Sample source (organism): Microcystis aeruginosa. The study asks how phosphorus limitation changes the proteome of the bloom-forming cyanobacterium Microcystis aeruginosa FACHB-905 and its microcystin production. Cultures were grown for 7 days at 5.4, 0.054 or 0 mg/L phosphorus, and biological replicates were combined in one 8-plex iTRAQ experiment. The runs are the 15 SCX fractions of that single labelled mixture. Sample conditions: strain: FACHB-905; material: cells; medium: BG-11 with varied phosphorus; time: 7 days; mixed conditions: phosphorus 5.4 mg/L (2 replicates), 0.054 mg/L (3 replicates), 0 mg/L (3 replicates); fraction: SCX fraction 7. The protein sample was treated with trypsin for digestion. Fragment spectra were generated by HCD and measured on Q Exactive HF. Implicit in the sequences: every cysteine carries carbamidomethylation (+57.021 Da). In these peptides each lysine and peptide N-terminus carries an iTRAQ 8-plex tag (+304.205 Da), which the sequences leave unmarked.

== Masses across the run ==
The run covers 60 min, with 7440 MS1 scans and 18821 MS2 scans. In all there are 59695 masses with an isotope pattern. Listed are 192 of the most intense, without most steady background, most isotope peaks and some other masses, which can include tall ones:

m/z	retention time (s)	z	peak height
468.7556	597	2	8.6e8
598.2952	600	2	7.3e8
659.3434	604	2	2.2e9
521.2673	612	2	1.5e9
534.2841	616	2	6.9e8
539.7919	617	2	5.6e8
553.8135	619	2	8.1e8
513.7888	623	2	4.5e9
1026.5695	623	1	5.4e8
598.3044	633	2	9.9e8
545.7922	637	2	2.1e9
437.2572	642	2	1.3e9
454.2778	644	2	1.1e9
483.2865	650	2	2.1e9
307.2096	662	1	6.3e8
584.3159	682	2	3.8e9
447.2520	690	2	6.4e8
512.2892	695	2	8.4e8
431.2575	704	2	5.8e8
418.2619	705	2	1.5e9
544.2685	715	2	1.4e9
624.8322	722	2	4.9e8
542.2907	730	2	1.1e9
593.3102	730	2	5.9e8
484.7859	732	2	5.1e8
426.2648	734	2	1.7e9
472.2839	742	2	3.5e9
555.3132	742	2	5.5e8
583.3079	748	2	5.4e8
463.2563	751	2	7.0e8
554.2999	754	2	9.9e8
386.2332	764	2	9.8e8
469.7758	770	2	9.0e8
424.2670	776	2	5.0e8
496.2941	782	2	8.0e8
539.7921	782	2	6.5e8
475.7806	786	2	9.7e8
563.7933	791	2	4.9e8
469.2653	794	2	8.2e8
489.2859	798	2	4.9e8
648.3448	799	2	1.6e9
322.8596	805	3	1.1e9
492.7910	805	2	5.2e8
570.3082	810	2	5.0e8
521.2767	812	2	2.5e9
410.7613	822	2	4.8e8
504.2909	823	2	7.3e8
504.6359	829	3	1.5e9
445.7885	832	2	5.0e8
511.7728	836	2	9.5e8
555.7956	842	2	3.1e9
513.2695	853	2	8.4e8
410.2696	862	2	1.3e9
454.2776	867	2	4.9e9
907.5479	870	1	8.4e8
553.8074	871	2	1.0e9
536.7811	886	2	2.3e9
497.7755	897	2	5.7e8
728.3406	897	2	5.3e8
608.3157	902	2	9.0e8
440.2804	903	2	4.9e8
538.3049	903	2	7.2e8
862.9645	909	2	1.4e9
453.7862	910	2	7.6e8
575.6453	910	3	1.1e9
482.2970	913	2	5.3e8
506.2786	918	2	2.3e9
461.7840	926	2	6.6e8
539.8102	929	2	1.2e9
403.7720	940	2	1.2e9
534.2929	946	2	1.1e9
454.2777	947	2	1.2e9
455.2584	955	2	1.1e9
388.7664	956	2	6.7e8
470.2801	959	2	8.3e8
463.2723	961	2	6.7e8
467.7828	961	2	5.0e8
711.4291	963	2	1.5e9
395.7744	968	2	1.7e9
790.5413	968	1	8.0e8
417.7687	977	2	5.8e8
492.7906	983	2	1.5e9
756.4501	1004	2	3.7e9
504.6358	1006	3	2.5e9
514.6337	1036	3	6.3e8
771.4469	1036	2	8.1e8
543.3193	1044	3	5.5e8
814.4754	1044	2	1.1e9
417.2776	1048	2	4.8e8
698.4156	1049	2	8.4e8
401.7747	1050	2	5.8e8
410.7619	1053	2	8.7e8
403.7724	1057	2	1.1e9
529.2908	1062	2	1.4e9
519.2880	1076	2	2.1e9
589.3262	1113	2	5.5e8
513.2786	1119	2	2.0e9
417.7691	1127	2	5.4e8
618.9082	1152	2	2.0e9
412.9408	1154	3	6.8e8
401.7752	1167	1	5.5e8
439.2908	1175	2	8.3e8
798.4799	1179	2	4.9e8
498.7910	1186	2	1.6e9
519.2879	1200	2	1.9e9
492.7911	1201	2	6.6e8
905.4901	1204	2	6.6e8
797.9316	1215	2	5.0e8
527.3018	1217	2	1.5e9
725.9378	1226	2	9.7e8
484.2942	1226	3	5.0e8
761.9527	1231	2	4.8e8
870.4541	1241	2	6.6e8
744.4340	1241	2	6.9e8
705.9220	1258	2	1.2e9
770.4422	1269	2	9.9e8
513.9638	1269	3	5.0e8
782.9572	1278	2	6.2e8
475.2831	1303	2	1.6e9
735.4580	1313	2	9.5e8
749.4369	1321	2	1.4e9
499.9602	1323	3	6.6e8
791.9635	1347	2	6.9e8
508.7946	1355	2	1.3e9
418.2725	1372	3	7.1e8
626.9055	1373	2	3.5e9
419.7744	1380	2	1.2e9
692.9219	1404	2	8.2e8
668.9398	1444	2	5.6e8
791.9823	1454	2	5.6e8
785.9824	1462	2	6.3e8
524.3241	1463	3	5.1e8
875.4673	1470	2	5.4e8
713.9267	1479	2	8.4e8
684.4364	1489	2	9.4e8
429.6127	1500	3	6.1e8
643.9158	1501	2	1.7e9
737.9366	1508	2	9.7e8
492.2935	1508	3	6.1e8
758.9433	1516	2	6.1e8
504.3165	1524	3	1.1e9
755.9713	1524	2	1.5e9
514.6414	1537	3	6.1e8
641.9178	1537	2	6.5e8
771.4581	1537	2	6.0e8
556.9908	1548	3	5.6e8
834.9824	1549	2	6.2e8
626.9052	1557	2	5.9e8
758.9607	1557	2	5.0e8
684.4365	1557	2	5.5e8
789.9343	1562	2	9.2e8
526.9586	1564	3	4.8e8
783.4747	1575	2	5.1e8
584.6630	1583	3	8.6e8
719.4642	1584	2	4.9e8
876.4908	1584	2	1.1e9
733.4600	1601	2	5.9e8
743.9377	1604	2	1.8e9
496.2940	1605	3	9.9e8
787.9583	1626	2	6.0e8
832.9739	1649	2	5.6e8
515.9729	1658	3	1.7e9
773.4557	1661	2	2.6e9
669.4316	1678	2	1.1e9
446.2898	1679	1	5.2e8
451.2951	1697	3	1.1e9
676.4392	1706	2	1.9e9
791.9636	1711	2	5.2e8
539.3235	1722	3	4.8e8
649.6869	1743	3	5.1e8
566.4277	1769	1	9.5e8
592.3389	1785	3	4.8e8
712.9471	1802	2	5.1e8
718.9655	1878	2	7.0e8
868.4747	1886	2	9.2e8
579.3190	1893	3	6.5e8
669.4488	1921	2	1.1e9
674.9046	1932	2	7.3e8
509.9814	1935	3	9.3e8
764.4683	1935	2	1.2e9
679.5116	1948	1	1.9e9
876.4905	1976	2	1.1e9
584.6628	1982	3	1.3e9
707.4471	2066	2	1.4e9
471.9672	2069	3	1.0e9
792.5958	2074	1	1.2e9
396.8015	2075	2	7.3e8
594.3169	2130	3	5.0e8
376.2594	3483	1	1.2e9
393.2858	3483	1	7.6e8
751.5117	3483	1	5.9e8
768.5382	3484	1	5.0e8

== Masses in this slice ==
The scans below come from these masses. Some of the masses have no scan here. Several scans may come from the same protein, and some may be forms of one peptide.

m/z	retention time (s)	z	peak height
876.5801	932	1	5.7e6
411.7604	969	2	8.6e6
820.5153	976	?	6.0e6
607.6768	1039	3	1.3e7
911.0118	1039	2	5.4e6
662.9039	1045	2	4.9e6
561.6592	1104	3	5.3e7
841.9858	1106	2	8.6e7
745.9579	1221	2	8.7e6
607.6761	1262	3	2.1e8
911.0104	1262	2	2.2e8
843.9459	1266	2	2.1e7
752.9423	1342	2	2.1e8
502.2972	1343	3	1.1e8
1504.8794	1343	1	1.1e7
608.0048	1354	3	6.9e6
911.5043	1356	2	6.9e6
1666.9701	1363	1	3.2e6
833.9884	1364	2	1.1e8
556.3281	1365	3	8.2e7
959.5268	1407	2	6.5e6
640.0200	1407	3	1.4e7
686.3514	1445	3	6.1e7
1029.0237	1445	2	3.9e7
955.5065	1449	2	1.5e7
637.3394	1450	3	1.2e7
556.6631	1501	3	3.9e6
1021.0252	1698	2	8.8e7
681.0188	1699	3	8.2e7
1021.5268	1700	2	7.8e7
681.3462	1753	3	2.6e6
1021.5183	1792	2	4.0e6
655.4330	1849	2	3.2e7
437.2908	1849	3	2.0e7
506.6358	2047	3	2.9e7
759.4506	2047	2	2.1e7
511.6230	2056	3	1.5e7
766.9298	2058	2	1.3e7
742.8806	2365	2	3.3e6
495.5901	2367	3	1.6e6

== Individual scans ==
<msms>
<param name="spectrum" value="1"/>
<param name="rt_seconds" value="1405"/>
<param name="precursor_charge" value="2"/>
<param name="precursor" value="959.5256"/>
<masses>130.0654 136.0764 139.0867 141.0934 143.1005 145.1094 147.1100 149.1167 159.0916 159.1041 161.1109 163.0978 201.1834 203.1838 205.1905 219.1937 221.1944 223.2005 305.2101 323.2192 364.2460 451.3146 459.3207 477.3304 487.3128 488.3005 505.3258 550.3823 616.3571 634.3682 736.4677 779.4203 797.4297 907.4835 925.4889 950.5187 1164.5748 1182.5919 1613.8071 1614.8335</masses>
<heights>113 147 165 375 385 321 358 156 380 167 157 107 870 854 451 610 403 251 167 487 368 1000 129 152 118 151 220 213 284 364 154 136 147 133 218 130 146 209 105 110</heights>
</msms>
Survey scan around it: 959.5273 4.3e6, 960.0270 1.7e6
Match: SLEYQQEWVK
Assignment confidence: very strong, 99%
Other contenders: none
From: Thylakoid-associated protein (MAE_21600, B0JFX7)
Fragment annotation: 136.08 (imm Y), 159.09 (imm W), 305.21 (whole tag), 364.25 (a1+), 451.31 (y1+), 477.33 (a2+), 487.31 (b2-H2O+), 505.33 (b2+), 550.38 (y2+), 616.36 (b3-H2O+), 634.37 (b3+), 736.47 (y3+), 779.42 (b4-H2O+), 797.43 (b4+), 907.48 (b5-H2O+), 925.49 (b5+), 950.52 (prec-H2O++), 1164.57 (b7-H2O+), 1182.59 (b7+)

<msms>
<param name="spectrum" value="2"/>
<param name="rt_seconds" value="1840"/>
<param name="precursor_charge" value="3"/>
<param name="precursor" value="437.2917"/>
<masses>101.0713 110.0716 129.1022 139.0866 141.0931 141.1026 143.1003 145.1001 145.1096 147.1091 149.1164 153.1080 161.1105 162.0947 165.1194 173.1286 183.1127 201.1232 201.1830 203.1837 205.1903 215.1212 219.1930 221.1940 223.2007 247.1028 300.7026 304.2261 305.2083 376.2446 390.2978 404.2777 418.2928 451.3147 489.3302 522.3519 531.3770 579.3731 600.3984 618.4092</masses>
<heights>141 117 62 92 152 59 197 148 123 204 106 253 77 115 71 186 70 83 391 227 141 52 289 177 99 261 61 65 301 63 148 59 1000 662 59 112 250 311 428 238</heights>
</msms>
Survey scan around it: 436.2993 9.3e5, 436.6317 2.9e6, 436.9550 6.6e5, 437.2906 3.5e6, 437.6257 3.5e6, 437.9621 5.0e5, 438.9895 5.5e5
Match: LLSLGAK
Assignment confidence: very strong, 99%
Other contenders: none
From: Putative acyl-carrier-protein (MAE_59950, B0JJW3)
Fragment annotation: 173.13 (int. LS-CO), 183.11 (int. LS-H2O), 201.12 (int. LS), 305.21 (whole tag), 390.30 (a1+), 418.29 (b1+), 451.31 (y1+), 522.35 (y2+), 531.38 (b2+), 579.37 (y3+), 600.40 (b3-H2O+), 618.41 (b3+)

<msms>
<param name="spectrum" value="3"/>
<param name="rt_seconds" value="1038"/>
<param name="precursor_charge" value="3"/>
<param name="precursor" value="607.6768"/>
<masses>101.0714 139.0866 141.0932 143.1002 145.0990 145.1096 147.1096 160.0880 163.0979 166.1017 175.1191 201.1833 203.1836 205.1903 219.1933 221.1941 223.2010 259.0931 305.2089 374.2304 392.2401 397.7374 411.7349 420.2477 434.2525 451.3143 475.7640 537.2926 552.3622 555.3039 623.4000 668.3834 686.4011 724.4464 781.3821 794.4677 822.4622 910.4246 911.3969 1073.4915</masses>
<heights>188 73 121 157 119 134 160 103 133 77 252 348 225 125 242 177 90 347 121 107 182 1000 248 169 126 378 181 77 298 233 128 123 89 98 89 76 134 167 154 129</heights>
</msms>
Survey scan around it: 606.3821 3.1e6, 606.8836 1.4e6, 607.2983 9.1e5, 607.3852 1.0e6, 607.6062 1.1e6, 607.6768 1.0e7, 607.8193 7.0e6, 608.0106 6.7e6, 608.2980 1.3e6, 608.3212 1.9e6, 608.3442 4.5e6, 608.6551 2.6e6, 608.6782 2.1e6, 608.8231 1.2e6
Match: SYLTAQETATK
Assignment confidence: very strong, 99%
Other contenders: none
From: Thylakoid-associated protein (MAE_21600, B0JFX7)
Fragment annotation: 101.07 (imm Q), 305.21 (whole tag), 392.24 (b1+), 451.31 (y1+), 537.29 (b2-H2O+), 552.36 (y2+), 555.30 (b2+), 623.40 (y3+), 668.38 (b3+), 724.45 (y4+), 822.46 (b5-H2O+)

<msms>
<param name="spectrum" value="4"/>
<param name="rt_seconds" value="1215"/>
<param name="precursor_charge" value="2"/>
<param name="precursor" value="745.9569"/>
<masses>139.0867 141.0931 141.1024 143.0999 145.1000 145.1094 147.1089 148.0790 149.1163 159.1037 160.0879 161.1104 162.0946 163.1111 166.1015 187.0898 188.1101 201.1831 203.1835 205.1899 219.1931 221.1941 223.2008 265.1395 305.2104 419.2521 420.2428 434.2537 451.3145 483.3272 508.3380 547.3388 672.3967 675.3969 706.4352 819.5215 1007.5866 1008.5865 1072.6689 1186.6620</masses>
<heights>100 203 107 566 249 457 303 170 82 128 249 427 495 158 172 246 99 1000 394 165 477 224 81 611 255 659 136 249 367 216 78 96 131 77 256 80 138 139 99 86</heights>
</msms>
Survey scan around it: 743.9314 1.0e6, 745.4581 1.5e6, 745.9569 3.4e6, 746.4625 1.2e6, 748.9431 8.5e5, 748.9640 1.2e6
Match: NPGVLPTGK
Assignment confidence: moderate, 80%
Other contenders: none
From: magnesium chelatase (chlH, B0JSZ7), if the peptide is right
Fragment annotation: 305.21 (whole tag), 419.25 (b1+), 451.31 (y1+), 508.34 (y2+), 672.40 (b4+), 706.44 (y4+), 819.52 (y5+), 1072.67 (y8+)

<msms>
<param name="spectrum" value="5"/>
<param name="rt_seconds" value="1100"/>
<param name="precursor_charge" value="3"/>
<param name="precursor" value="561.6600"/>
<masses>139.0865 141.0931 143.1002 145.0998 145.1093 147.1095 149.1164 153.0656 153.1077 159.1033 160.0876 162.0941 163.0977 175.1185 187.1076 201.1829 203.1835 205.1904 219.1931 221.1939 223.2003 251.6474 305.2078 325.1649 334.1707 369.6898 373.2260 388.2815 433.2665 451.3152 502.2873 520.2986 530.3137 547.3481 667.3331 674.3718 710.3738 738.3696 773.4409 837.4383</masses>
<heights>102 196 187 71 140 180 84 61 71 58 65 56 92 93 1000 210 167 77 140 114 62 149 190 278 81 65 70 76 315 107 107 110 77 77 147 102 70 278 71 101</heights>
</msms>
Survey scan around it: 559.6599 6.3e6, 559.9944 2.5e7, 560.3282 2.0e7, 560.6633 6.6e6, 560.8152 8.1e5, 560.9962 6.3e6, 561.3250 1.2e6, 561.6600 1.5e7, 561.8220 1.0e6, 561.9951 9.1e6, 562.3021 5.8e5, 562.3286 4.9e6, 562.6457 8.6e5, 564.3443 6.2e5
Match: QSM[Oxidation]AVINKPA
Assignment confidence: very strong, 99%
Other contenders: none
From: Thylakoid-associated protein (MAE_21600, B0JFX7)
Fragment annotation: 187.11 (y2+), 305.21 (whole tag), 433.27 (b1+), 502.29 (b2-H2O+), 520.30 (b2+), 667.33 (b3+), 674.37 (b4-CH4SO+), 710.37 (a4+), 738.37 (b4+), 773.44 (b5-CH4SO+), 837.44 (b5+)

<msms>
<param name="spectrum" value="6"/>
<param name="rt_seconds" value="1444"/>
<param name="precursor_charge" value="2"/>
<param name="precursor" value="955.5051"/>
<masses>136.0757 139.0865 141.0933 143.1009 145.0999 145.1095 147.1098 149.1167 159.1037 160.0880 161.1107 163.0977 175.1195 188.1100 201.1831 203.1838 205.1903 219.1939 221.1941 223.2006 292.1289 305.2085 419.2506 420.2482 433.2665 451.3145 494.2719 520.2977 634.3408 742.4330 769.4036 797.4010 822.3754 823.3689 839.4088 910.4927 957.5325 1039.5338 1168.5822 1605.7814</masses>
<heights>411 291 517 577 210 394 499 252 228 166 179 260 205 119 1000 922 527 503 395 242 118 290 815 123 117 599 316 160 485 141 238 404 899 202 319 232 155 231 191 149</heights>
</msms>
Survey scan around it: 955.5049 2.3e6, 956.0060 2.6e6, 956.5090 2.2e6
Match: NTNYLEEYQK
Assignment confidence: very strong, 99%
Other contenders: none
From: Thylakoid-associated protein (MAE_21600, B0JFX7)
Fragment annotation: 136.08 (imm Y), 305.21 (whole tag), 419.25 (b1+), 451.31 (y1+), 520.30 (b2+), 634.34 (b3+), 742.43 (y3+), 769.40 (a4+), 797.40 (b4+), 910.49 (b5+), 1039.53 (b6+), 1168.58 (b7+)

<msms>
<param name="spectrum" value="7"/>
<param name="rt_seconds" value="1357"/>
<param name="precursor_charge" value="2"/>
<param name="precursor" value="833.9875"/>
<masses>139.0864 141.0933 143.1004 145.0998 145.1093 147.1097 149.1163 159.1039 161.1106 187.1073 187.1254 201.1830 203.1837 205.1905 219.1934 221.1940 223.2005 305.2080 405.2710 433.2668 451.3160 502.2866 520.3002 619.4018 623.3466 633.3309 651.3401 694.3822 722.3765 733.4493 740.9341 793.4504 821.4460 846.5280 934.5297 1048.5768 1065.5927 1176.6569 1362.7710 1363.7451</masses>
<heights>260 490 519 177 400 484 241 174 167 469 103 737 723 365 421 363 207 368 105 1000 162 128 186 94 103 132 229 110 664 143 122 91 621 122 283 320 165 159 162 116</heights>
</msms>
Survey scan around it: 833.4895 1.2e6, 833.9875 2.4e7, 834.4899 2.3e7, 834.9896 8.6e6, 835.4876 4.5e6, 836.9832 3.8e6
Relative to scan 5, the neutral mass is about 16.00 Da lighter. Recurring here: scan 5's b1+, b2+ and y2+. Shifted by that mass: scan 5's b3+ to 651.34, b4+ to 722.38, b5+ to 821.45.
Match: QSMAVINKPA
Assignment confidence: very strong, 99%
Other contenders: none
From: Thylakoid-associated protein (MAE_21600, B0JFX7)
Fragment annotation: 187.11 (y2+), 405.27 (a1+), 433.27 (b1+), 502.29 (b2-H2O+), 520.30 (b2+), 619.40 (y3+), 623.35 (a3+), 633.33 (b3-H2O+), 651.34 (b3+), 694.38 (a4+), 722.38 (b4+), 733.45 (y4+), 740.93 (b8++), 793.45 (a5+), 821.45 (b5+), 846.53 (y5+), 934.53 (b6+), 1048.58 (b7+)

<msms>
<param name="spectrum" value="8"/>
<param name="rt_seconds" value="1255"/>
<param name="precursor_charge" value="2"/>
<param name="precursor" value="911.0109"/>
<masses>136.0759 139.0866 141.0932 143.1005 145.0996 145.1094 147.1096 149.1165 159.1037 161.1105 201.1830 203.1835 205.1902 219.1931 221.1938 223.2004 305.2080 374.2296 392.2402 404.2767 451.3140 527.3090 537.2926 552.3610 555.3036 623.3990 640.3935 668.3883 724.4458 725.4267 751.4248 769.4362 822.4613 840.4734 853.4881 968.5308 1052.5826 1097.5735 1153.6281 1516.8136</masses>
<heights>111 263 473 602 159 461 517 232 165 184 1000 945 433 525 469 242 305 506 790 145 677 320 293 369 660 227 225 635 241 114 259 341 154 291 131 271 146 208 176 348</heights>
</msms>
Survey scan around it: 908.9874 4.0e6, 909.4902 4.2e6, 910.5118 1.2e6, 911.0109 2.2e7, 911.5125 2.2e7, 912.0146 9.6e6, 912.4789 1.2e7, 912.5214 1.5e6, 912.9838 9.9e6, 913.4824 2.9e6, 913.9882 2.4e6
The same neutral mass as scan 3, in a different charge state, but 4 min later. Shared peaks include that scan's b1+, b2+, b3+, y1+, y2+, y3+ and y4+.
Match: SYLTAQETATK
Assignment confidence: very strong, 99%
Other contenders: none
From: Thylakoid-associated protein (MAE_21600, B0JFX7)
Fragment annotation: 136.08 (imm Y), 305.21 (whole tag), 392.24 (b1+), 451.31 (y1+), 527.31 (a2+), 537.29 (b2-H2O+), 552.36 (y2+), 555.30 (b2+), 623.40 (y3+), 640.39 (a3+), 668.39 (b3+), 724.45 (y4+), 751.42 (b4-H2O+), 769.44 (b4+), 822.46 (b5-H2O+), 840.47 (b5+), 853.49 (y5+), 968.53 (b6+), 1052.58 (y7+), 1097.57 (b7+), 1153.63 (y8+)

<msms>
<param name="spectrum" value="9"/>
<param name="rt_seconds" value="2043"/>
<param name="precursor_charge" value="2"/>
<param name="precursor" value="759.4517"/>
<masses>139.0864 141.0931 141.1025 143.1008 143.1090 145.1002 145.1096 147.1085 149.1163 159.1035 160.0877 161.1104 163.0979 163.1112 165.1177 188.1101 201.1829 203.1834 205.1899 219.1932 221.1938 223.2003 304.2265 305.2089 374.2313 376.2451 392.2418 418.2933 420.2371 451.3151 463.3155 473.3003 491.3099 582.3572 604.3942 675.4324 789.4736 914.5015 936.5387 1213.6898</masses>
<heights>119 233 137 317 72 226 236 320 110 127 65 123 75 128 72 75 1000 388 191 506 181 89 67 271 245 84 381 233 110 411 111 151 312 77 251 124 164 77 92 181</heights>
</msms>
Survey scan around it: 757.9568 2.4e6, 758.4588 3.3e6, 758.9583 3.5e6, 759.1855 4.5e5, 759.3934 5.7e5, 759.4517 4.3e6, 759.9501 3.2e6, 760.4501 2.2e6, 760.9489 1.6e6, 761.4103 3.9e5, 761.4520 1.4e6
Match: SVIANFMK
Assignment confidence: very strong, 99%
Other contenders: none
From: magnesium chelatase (chlH, B0JSZ7)
Fragment annotation: 305.21 (whole tag), 392.24 (b1+), 451.32 (y1+), 463.32 (a2+), 473.30 (b2-H2O+), 491.31 (b2+), 582.36 (y2+), 604.39 (b3+), 675.43 (b4+), 789.47 (b5+), 914.50 (y5+), 936.54 (b6+)

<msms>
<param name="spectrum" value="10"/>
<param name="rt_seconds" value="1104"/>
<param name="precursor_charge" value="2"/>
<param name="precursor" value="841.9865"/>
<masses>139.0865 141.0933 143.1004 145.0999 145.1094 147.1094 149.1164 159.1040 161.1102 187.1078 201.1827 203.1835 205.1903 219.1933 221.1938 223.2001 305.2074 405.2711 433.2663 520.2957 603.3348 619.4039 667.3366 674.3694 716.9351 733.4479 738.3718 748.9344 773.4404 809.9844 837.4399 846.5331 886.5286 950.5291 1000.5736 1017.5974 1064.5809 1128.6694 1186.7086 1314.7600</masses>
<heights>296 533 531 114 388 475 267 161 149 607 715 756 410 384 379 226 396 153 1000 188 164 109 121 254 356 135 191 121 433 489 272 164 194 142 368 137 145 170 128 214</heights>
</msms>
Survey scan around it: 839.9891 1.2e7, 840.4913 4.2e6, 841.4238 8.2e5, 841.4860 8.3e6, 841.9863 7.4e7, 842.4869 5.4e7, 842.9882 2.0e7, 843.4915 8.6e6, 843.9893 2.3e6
The same neutral mass as scan 5, in a different charge state and at about the same time. The peaks in common include that scan's b1+, b2+, b3+, b4+, b5+ and y2+.
Match: QSM[Oxidation]AVINKPA
Assignment confidence: very strong, 99%
Other contenders: none
From: Thylakoid-associated protein (MAE_21600, B0JFX7)
Fragment annotation: 187.11 (y2+), 405.27 (a1+), 433.27 (b1+), 520.30 (b2+), 603.33 (b3-CH4SO+), 619.40 (y3+), 667.34 (b3+), 674.37 (b4-CH4SO+), 733.45 (y4+), 738.37 (b4+), 748.93 (b8++), 773.44 (b5-CH4SO+), 809.98 (prec-CH4SO++), 837.44 (b5+), 846.53 (y5+), 886.53 (b6-CH4SO+), 950.53 (b6+), 1000.57 (b7-CH4SO+), 1064.58 (b7+), 1186.71 (y9-CH4SO+)

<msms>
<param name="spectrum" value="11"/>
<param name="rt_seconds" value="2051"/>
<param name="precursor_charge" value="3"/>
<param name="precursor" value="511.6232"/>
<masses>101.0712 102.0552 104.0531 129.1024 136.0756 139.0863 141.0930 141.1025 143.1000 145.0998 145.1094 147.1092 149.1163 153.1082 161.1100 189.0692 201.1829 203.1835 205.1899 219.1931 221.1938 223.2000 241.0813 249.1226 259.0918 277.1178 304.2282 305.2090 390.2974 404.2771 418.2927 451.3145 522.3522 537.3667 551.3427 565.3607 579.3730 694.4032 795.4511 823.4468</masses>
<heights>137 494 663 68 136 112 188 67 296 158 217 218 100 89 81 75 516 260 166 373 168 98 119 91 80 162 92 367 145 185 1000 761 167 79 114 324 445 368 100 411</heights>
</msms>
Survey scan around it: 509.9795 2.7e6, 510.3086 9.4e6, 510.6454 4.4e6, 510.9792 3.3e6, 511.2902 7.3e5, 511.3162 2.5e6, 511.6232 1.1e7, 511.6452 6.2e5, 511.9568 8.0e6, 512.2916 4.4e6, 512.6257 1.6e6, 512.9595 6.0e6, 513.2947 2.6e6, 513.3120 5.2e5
Match: IFEEMGAK
Assignment confidence: very strong, 99%
Other contenders: none
From: Cyanophycinase (cphB, B0JJC5)
Fragment annotation: 102.06 (imm E), 104.05 (imm M), 189.07 (int. MG), 241.08 (int. EE-H2O), 249.12 (int. FE-CO), 259.09 (int. EE), 277.12 (int. FE), 305.21 (whole tag), 390.30 (a1+), 418.29 (b1+), 451.31 (y1+), 522.35 (y2+), 537.37 (a2+), 565.36 (b2+), 579.37 (y3+), 694.40 (b3+), 795.45 (a4+), 823.45 (b4+)

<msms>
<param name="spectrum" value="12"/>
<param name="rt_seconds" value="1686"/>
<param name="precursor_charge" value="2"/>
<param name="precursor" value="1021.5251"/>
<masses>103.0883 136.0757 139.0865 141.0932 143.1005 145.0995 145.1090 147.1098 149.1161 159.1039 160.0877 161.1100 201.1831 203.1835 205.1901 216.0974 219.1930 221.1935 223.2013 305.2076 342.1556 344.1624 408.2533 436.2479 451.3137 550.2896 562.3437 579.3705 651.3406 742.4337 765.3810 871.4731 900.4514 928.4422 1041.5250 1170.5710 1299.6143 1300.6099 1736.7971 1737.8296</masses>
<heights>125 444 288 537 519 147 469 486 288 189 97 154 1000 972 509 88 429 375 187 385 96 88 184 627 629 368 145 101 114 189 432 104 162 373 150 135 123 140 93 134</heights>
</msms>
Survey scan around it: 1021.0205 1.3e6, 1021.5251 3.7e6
Match: MNTNYLEEYQK with an M+1 precursor
Assignment confidence: very strong, 99%
Other contenders: none
From: Thylakoid-associated protein (MAE_21600, B0JFX7)
Fragment annotation: 136.08 (imm Y), 305.21 (whole tag), 408.25 (a1+), 436.25 (b1+), 451.31 (y1+), 550.29 (b2+), 562.34 (y2-NH3+), 579.37 (y2+), 651.34 (b3+), 742.43 (y3+), 765.38 (b4+), 871.47 (y4+), 900.45 (a5+), 928.44 (b5+), 1041.53 (b6+), 1170.57 (b7+), 1299.61 (b8+), 1300.61 (b8+ iso1)

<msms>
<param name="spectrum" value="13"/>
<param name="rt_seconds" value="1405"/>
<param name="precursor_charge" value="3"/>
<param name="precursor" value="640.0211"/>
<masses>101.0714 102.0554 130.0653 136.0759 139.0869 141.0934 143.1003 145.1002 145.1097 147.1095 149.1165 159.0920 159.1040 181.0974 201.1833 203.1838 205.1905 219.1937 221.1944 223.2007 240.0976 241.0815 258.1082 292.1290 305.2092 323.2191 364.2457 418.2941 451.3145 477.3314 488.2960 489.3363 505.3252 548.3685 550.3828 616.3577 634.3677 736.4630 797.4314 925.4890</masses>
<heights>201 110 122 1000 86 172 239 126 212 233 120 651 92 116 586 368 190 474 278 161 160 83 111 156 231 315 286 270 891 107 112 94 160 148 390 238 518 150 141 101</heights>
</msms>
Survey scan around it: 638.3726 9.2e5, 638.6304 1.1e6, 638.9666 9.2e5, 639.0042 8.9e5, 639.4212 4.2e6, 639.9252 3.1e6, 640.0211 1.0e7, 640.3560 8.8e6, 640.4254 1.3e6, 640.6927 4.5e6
Same neutral mass as scan 1, in a different charge state and at about the same time. Recurring here: scan 1's b2+, b3+, b4+, b5+, y1+, y2+ and y3+.
Match: SLEYQQEWVK
Assignment confidence: strong, 95%
Other contenders: none
From: Thylakoid-associated protein (MAE_21600, B0JFX7)
Fragment annotation: 101.07 (imm Q), 102.06 (imm E), 136.08 (imm Y), 159.09 (imm W), 240.10 (int. QE-H2O), 258.11 (int. QE), 292.13 (int. YQ), 305.21 (whole tag), 364.25 (a1+), 451.31 (y1+), 477.33 (a2+), 505.33 (b2+), 550.38 (y2+), 616.36 (b3-H2O+), 634.37 (b3+), 736.46 (y3+), 797.43 (b4+), 925.49 (b5+)

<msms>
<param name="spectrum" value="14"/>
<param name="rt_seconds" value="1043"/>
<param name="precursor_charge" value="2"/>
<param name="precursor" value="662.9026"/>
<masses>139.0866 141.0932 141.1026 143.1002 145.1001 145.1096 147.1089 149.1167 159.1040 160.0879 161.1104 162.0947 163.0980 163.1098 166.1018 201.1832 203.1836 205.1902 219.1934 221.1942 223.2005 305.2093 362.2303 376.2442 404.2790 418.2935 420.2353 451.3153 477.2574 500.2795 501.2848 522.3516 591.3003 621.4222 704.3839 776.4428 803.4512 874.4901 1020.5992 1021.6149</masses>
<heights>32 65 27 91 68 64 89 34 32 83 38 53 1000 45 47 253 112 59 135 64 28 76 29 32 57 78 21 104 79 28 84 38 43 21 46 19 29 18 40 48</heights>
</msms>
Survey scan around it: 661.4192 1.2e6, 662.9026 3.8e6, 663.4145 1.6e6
Match: GDNLVAK
Assignment confidence: strong, 85%
Other contenders: none
From: YlqD protein (MAE_58860, B0JJ00)
Fragment annotation: 305.21 (whole tag), 362.23 (b1+), 451.32 (y1+), 477.26 (b2+), 522.35 (y2+), 591.30 (b3+), 621.42 (y3+), 704.38 (b4+), 803.45 (b5+), 874.49 (b6+)

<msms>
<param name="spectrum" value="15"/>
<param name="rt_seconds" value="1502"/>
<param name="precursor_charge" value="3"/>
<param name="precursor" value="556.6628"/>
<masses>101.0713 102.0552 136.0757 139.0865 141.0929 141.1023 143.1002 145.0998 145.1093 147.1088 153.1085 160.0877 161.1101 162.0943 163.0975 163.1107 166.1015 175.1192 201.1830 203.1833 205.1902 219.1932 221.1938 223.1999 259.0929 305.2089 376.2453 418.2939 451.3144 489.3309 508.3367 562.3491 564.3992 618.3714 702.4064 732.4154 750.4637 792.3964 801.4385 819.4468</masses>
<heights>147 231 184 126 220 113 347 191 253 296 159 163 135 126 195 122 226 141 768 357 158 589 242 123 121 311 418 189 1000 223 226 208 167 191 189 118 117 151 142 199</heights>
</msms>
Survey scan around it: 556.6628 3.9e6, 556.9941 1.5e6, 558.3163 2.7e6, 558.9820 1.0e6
Match: AIENSVGEIK
Assignment confidence: very strong, 99%
Other contenders: none
From: Uncharacterized protein (MAE_61660, B0JKD4)
Fragment annotation: 102.06 (imm E), 305.21 (whole tag), 376.25 (b1+), 451.31 (y1+), 489.33 (b2+), 564.40 (y2+), 618.37 (b3+), 732.42 (b4+), 750.46 (y4+), 801.44 (b5-H2O+), 819.45 (b5+)

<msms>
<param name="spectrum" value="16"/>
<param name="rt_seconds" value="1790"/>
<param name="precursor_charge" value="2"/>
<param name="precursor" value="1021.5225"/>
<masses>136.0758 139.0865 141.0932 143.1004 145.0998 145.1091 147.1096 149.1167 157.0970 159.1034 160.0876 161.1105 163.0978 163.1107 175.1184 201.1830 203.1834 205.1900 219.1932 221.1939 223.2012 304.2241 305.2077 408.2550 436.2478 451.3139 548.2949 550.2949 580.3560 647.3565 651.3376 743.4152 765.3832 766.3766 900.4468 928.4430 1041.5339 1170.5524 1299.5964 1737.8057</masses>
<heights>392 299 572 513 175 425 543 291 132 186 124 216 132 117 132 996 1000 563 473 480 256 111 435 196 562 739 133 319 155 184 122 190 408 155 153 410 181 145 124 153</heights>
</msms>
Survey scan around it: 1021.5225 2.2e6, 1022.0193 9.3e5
Match: MNTNYLEEYQ[Deamidated]K
Assignment confidence: very strong, 99%
Other contenders: none
From: Thylakoid-associated protein (MAE_21600, B0JFX7)
Fragment annotation: 136.08 (imm Y), 305.21 (whole tag), 408.26 (a1+), 436.25 (b1+), 451.31 (y1+), 550.29 (b2+), 580.36 (y2+), 651.34 (b3+), 743.42 (y3+), 765.38 (b4+), 900.45 (a5+), 928.44 (b5+), 1041.53 (b6+), 1170.55 (b7+), 1299.60 (b8+)

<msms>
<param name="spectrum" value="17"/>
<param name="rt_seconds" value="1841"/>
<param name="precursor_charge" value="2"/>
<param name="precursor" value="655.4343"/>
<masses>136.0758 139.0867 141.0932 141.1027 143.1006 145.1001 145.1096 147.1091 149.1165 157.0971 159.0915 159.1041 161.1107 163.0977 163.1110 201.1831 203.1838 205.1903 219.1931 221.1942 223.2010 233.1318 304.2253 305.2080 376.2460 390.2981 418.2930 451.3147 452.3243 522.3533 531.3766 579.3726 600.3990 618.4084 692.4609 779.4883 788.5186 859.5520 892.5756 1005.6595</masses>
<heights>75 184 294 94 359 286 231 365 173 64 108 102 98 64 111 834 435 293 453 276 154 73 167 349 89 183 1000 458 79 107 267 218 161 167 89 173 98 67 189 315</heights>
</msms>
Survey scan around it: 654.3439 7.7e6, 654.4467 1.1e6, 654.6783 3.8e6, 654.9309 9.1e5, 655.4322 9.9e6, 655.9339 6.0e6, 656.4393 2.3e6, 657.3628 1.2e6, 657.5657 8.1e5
Same neutral mass as scan 2, in a different charge state and at about the same time. The peaks in common include scan 2's b1+, b2+, b3+, y1+, y2+ and y3+.
Match: LLSLGAK
Assignment confidence: very strong, 99%
Other contenders: none
From: Putative acyl-carrier-protein (MAE_59950, B0JJW3)
Fragment annotation: 390.30 (a1+), 418.29 (b1+), 451.31 (y1+), 522.35 (y2+), 531.38 (b2+), 579.37 (y3+), 600.40 (b3-H2O+), 618.41 (b3+), 692.46 (y4+), 779.49 (y5+), 788.52 (b5+), 859.55 (b6+), 892.58 (y6+)

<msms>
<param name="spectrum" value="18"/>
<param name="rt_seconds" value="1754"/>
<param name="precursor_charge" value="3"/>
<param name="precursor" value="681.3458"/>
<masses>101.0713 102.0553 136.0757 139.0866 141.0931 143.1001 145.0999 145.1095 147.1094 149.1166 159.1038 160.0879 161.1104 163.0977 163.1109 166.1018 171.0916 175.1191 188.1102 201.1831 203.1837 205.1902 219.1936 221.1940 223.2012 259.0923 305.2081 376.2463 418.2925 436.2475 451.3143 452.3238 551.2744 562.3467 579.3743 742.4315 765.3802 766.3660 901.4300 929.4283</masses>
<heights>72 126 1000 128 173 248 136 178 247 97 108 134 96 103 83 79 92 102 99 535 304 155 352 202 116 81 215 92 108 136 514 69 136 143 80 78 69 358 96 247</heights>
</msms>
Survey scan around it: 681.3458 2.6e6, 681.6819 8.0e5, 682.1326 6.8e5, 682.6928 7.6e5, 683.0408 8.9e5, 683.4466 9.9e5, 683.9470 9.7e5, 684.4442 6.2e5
Compared with scan 6, this peptide measures about 132.02 Da heavier. Recurring here: that scan's y1+ and y3+. Moved by the same mass: that scan's b1+ to 551.27 (b2+ here), b3+ to 766.37 (b4+ here), b4+ to 929.43 (b5+ here).
Match: MN[Deamidated]TNYLEEYQK
Assignment confidence: strong, 95%
Other contenders: none
From: Thylakoid-associated protein (MAE_21600, B0JFX7)
Fragment annotation: 101.07 (imm Q), 102.06 (imm E), 136.08 (imm Y), 305.21 (whole tag), 436.25 (b1+), 451.31 (y1+), 551.27 (b2+), 562.35 (y2-NH3+), 579.37 (y2+), 742.43 (y3+), 766.37 (b4+), 901.43 (a5+), 929.43 (b5+)

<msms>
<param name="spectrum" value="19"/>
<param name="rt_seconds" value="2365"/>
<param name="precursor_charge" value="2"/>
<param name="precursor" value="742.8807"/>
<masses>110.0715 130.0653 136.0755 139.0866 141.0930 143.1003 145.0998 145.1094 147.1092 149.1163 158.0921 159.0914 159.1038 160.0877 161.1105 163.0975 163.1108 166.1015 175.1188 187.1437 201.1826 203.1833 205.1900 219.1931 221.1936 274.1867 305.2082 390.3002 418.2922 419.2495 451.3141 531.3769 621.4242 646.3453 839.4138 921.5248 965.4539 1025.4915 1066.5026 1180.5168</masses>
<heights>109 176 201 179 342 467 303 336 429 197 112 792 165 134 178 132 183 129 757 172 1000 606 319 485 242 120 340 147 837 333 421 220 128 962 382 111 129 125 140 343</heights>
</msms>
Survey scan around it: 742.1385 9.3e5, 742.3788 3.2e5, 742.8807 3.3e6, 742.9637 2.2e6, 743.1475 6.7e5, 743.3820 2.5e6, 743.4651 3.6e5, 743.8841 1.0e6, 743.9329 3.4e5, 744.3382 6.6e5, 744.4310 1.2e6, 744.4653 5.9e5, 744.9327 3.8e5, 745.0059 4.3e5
Match: NTGFDWWVR
Assignment confidence: very strong, 99%
Other contenders: none
From: 4-alpha-glucanotransferase (MAE_54130, B0JGG9)
Fragment annotation: 158.09 (y1-NH3+), 159.09 (imm W), 175.12 (y1+), 274.19 (y2+), 305.21 (whole tag), 419.25 (b1+), 646.35 (y4+), 839.41 (b5+), 965.45 (y7+), 1025.49 (b6+), 1066.50 (y8+)

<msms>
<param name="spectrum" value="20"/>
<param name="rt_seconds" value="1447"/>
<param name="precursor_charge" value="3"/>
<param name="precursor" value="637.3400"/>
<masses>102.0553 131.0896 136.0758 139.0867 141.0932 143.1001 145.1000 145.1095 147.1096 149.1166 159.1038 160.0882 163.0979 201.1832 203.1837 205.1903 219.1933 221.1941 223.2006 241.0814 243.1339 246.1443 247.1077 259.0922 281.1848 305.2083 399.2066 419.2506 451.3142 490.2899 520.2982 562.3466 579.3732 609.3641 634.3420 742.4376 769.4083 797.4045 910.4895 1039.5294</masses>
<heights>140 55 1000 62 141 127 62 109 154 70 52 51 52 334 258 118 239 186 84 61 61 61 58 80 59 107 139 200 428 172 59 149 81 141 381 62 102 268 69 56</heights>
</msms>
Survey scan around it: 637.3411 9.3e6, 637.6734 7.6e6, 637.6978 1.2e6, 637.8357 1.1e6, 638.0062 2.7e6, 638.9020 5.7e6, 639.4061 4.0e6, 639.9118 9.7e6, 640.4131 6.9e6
The same neutral mass as scan 6, at another charge and at about the same time. Shared peaks include that scan's b1+, b2+, b3+, b4+, b5+, b6+, y1+ and y3+.
Match: NTNYLEEYQK
Assignment confidence: very strong, 99%
Other contenders: none
From: Thylakoid-associated protein (MAE_21600, B0JFX7)
Fragment annotation: 102.06 (imm E), 136.08 (imm Y), 241.08 (int. EE-H2O), 243.13 (int. LE), 259.09 (int. EE), 305.21 (whole tag), 419.25 (b1+), 451.31 (y1+), 520.30 (b2+), 562.35 (y2-NH3+), 579.37 (y2+), 634.34 (b3+), 742.44 (y3+), 769.41 (a4+), 797.40 (b4+), 910.49 (b5+), 1039.53 (b6+)

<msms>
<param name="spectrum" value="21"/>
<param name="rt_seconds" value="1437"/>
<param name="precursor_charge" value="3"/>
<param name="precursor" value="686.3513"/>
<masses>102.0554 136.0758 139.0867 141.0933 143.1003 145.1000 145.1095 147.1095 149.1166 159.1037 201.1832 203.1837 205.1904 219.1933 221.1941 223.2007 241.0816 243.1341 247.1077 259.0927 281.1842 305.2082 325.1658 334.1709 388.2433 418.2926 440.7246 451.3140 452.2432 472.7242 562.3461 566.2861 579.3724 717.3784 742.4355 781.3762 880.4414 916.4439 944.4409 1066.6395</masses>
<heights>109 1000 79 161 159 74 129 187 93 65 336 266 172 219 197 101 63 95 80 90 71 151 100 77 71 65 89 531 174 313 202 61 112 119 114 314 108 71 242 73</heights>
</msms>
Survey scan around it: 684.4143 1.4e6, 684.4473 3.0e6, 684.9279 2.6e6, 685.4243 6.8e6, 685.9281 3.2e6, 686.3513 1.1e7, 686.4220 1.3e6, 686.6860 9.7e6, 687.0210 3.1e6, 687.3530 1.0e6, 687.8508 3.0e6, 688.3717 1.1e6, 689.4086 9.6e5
Relative to scan 18, this peptide measures about 15.02 Da heavier. The peaks in common include scan 18's y1+, y2+ and y3+. Moved by the same mass: that scan's b2+ to 566.29, b4+ to 781.38, b5+ to 944.44.
Match: M[Oxidation]NTNYLEEYQK
Assignment confidence: very strong, 99%
Other contenders: none
From: Thylakoid-associated protein (MAE_21600, B0JFX7)
Fragment annotation: 102.06 (imm E), 136.08 (imm Y), 241.08 (int. EE-H2O), 243.13 (int. LE), 259.09 (int. EE), 305.21 (whole tag), 451.31 (y1+), 452.24 (b1+), 562.35 (y2-NH3+), 566.29 (b2+), 579.37 (y2+), 717.38 (b4-CH4SO+), 742.44 (y3+), 781.38 (b4+), 880.44 (b5-CH4SO+), 916.44 (a5+), 944.44 (b5+)

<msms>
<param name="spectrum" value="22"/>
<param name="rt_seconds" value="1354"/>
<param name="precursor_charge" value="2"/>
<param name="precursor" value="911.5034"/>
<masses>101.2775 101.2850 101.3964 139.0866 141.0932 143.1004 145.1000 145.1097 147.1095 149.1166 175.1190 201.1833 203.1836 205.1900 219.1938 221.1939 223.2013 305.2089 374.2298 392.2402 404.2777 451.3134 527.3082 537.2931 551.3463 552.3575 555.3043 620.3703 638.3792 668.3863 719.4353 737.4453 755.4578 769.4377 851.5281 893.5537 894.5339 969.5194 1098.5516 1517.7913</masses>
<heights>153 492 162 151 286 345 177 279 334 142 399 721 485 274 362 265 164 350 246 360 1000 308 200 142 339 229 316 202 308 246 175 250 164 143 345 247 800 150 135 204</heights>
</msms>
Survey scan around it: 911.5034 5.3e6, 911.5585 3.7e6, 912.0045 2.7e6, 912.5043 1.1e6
Relative to scan 3, this peptide measures about 0.98 Da heavier. Recurring here: that scan's b1+, b2+, b3+, y1+ and y2+.
Match: SYLTAQ[Deamidated]ETATK
Assignment confidence: very strong, 98%
Other contenders: none
From: Thylakoid-associated protein (MAE_21600, B0JFX7)
Fragment annotation: 305.21 (whole tag), 392.24 (b1+), 451.31 (y1+), 527.31 (a2+), 537.29 (b2-H2O+), 552.36 (y2+), 555.30 (b2+), 668.39 (b3+), 769.44 (b4+), 969.52 (b6+), 1098.55 (b7+)

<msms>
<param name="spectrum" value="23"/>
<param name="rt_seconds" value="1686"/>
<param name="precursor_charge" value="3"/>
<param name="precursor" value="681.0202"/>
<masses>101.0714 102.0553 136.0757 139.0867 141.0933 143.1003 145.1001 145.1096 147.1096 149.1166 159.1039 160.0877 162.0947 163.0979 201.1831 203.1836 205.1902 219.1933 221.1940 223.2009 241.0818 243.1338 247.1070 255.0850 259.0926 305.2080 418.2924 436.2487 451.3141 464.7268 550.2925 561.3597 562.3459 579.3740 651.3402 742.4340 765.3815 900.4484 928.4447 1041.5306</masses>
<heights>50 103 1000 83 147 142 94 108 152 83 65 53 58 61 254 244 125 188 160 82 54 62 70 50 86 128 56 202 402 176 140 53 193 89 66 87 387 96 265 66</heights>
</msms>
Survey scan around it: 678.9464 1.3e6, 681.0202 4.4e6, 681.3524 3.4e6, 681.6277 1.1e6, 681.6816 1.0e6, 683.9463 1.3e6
Relative to scan 18, this peptide measures about 0.98 Da lighter. Shared peaks include that scan's b1+, y1+, y2+ and y3+. Moved by the same mass: scan 18's b2+ to 550.29, b4+ to 765.38, b5+ to 928.44.
Match: MNTNYLEEYQK
Assignment confidence: very strong, 99%
Other contenders: none
From: Thylakoid-associated protein (MAE_21600, B0JFX7)
Fragment annotation: 101.07 (imm Q), 102.06 (imm E), 136.08 (imm Y), 241.08 (int. EE-H2O), 243.13 (int. LE), 259.09 (int. EE), 305.21 (whole tag), 436.25 (b1+), 451.31 (y1+), 550.29 (b2+), 561.36 (y2-H2O+), 562.35 (y2-NH3+), 579.37 (y2+), 651.34 (b3+), 742.43 (y3+), 765.38 (b4+), 900.45 (a5+), 928.44 (b5+), 1041.53 (b6+)

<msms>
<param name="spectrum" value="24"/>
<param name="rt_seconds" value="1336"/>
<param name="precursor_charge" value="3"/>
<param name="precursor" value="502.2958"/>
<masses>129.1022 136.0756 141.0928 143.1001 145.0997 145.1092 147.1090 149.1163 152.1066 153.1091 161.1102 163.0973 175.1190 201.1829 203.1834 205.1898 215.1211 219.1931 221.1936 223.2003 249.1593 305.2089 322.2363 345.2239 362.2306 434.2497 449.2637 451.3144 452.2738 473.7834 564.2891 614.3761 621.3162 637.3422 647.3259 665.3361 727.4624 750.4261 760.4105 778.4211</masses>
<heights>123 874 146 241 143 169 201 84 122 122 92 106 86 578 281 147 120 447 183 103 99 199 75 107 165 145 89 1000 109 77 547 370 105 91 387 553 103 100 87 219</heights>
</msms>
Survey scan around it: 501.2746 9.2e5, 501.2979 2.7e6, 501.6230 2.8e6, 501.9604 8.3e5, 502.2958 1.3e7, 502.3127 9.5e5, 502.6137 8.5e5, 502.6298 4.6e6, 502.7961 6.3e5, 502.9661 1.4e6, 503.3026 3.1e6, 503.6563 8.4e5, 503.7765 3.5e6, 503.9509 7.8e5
Match: GSDTILYK
Assignment confidence: very strong, 99%
Other contenders: none
From: 4-alpha-glucanotransferase (MAE_54130, B0JGG9)
Fragment annotation: 136.08 (imm Y), 305.21 (whole tag), 362.23 (b1+), 449.26 (b2+), 451.31 (y1+), 564.29 (b3+), 614.38 (y2+), 637.34 (a4+), 647.33 (b4-H2O+), 665.34 (b4+), 727.46 (y3+), 750.43 (a5+), 760.41 (b5-H2O+), 778.42 (b5+)

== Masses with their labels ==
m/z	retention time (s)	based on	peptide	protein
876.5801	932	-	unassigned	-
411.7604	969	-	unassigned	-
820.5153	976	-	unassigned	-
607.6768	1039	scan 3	SYLTAQETATK	Thylakoid-associated protein (B0JFX7)
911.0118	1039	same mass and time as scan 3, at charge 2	SYLTAQETATK	Thylakoid-associated protein (B0JFX7)
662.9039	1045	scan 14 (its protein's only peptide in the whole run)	GDNLVAK	YlqD protein (B0JJ00) (rests on one peptide)
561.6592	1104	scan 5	QSM[Oxidation]AVINKPA	Thylakoid-associated protein (B0JFX7)
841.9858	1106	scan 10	QSM[Oxidation]AVINKPA	Thylakoid-associated protein (B0JFX7)
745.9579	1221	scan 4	NPGVLPTGK (uncertain)	chlH, if the peptide is right
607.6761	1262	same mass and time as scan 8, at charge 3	SYLTAQETATK	Thylakoid-associated protein (B0JFX7)
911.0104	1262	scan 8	SYLTAQETATK	Thylakoid-associated protein (B0JFX7)
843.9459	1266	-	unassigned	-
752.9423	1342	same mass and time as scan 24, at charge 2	GSDTILYK	4-alpha-glucanotransferase (B0JGG9)
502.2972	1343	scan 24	GSDTILYK	4-alpha-glucanotransferase (B0JGG9)
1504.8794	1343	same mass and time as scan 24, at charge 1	GSDTILYK	4-alpha-glucanotransferase (B0JGG9)
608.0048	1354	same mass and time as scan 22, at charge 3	SYLTAQ[Deamidated]ETATK	Thylakoid-associated protein (B0JFX7)
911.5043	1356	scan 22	SYLTAQ[Deamidated]ETATK	Thylakoid-associated protein (B0JFX7)
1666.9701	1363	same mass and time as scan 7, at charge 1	QSMAVINKPA	Thylakoid-associated protein (B0JFX7)
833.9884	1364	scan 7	QSMAVINKPA	Thylakoid-associated protein (B0JFX7)
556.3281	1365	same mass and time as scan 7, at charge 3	QSMAVINKPA	Thylakoid-associated protein (B0JFX7)
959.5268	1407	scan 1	SLEYQQEWVK	Thylakoid-associated protein (B0JFX7)
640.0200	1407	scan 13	SLEYQQEWVK	Thylakoid-associated protein (B0JFX7)
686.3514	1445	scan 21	M[Oxidation]NTNYLEEYQK	Thylakoid-associated protein (B0JFX7)
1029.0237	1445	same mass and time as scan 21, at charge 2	M[Oxidation]NTNYLEEYQK	Thylakoid-associated protein (B0JFX7)
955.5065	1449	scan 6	NTNYLEEYQK	Thylakoid-associated protein (B0JFX7)
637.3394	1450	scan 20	NTNYLEEYQK	Thylakoid-associated protein (B0JFX7)
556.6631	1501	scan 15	AIENSVGEIK	Uncharacterized protein (B0JKD4)
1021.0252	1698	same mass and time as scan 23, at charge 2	MNTNYLEEYQK	Thylakoid-associated protein (B0JFX7)
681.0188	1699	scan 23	MNTNYLEEYQK	Thylakoid-associated protein (B0JFX7)
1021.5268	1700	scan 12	MNTNYLEEYQK with an M+1 precursor	Thylakoid-associated protein (B0JFX7)
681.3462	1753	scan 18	MN[Deamidated]TNYLEEYQK	Thylakoid-associated protein (B0JFX7)
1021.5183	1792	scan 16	MNTNYLEEYQ[Deamidated]K	Thylakoid-associated protein (B0JFX7)
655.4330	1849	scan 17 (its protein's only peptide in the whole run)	LLSLGAK	Putative acyl-carrier-protein (B0JJW3) (rests on one peptide)
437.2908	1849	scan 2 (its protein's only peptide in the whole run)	LLSLGAK	Putative acyl-carrier-protein (B0JJW3) (rests on one peptide)
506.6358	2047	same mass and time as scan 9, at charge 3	SVIANFMK	chlH
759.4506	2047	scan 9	SVIANFMK	chlH
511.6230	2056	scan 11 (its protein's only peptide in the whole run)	IFEEMGAK	cphB (rests on one peptide)
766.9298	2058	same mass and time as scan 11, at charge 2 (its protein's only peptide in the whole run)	IFEEMGAK	cphB (rests on one peptide)
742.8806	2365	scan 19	NTGFDWWVR	4-alpha-glucanotransferase (B0JGG9)
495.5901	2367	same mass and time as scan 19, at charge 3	NTGFDWWVR	4-alpha-glucanotransferase (B0JGG9)

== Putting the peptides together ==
- Scans 1, 3, 5, 6, 7, 8, 10, 12, 13, 16, 18, 20, 21, 22 and 23: 5 peptides of Thylakoid-associated protein (MAE_21600, B0JFX7). These scans cover residues 1-11, 44-64 and 83-92 of its 92 residues.
- Scans 19 and 24: 2 peptides of 4-alpha-glucanotransferase (MAE_54130, B0JGG9). These scans cover residues 122-129 and 275-283 of its 500 residues.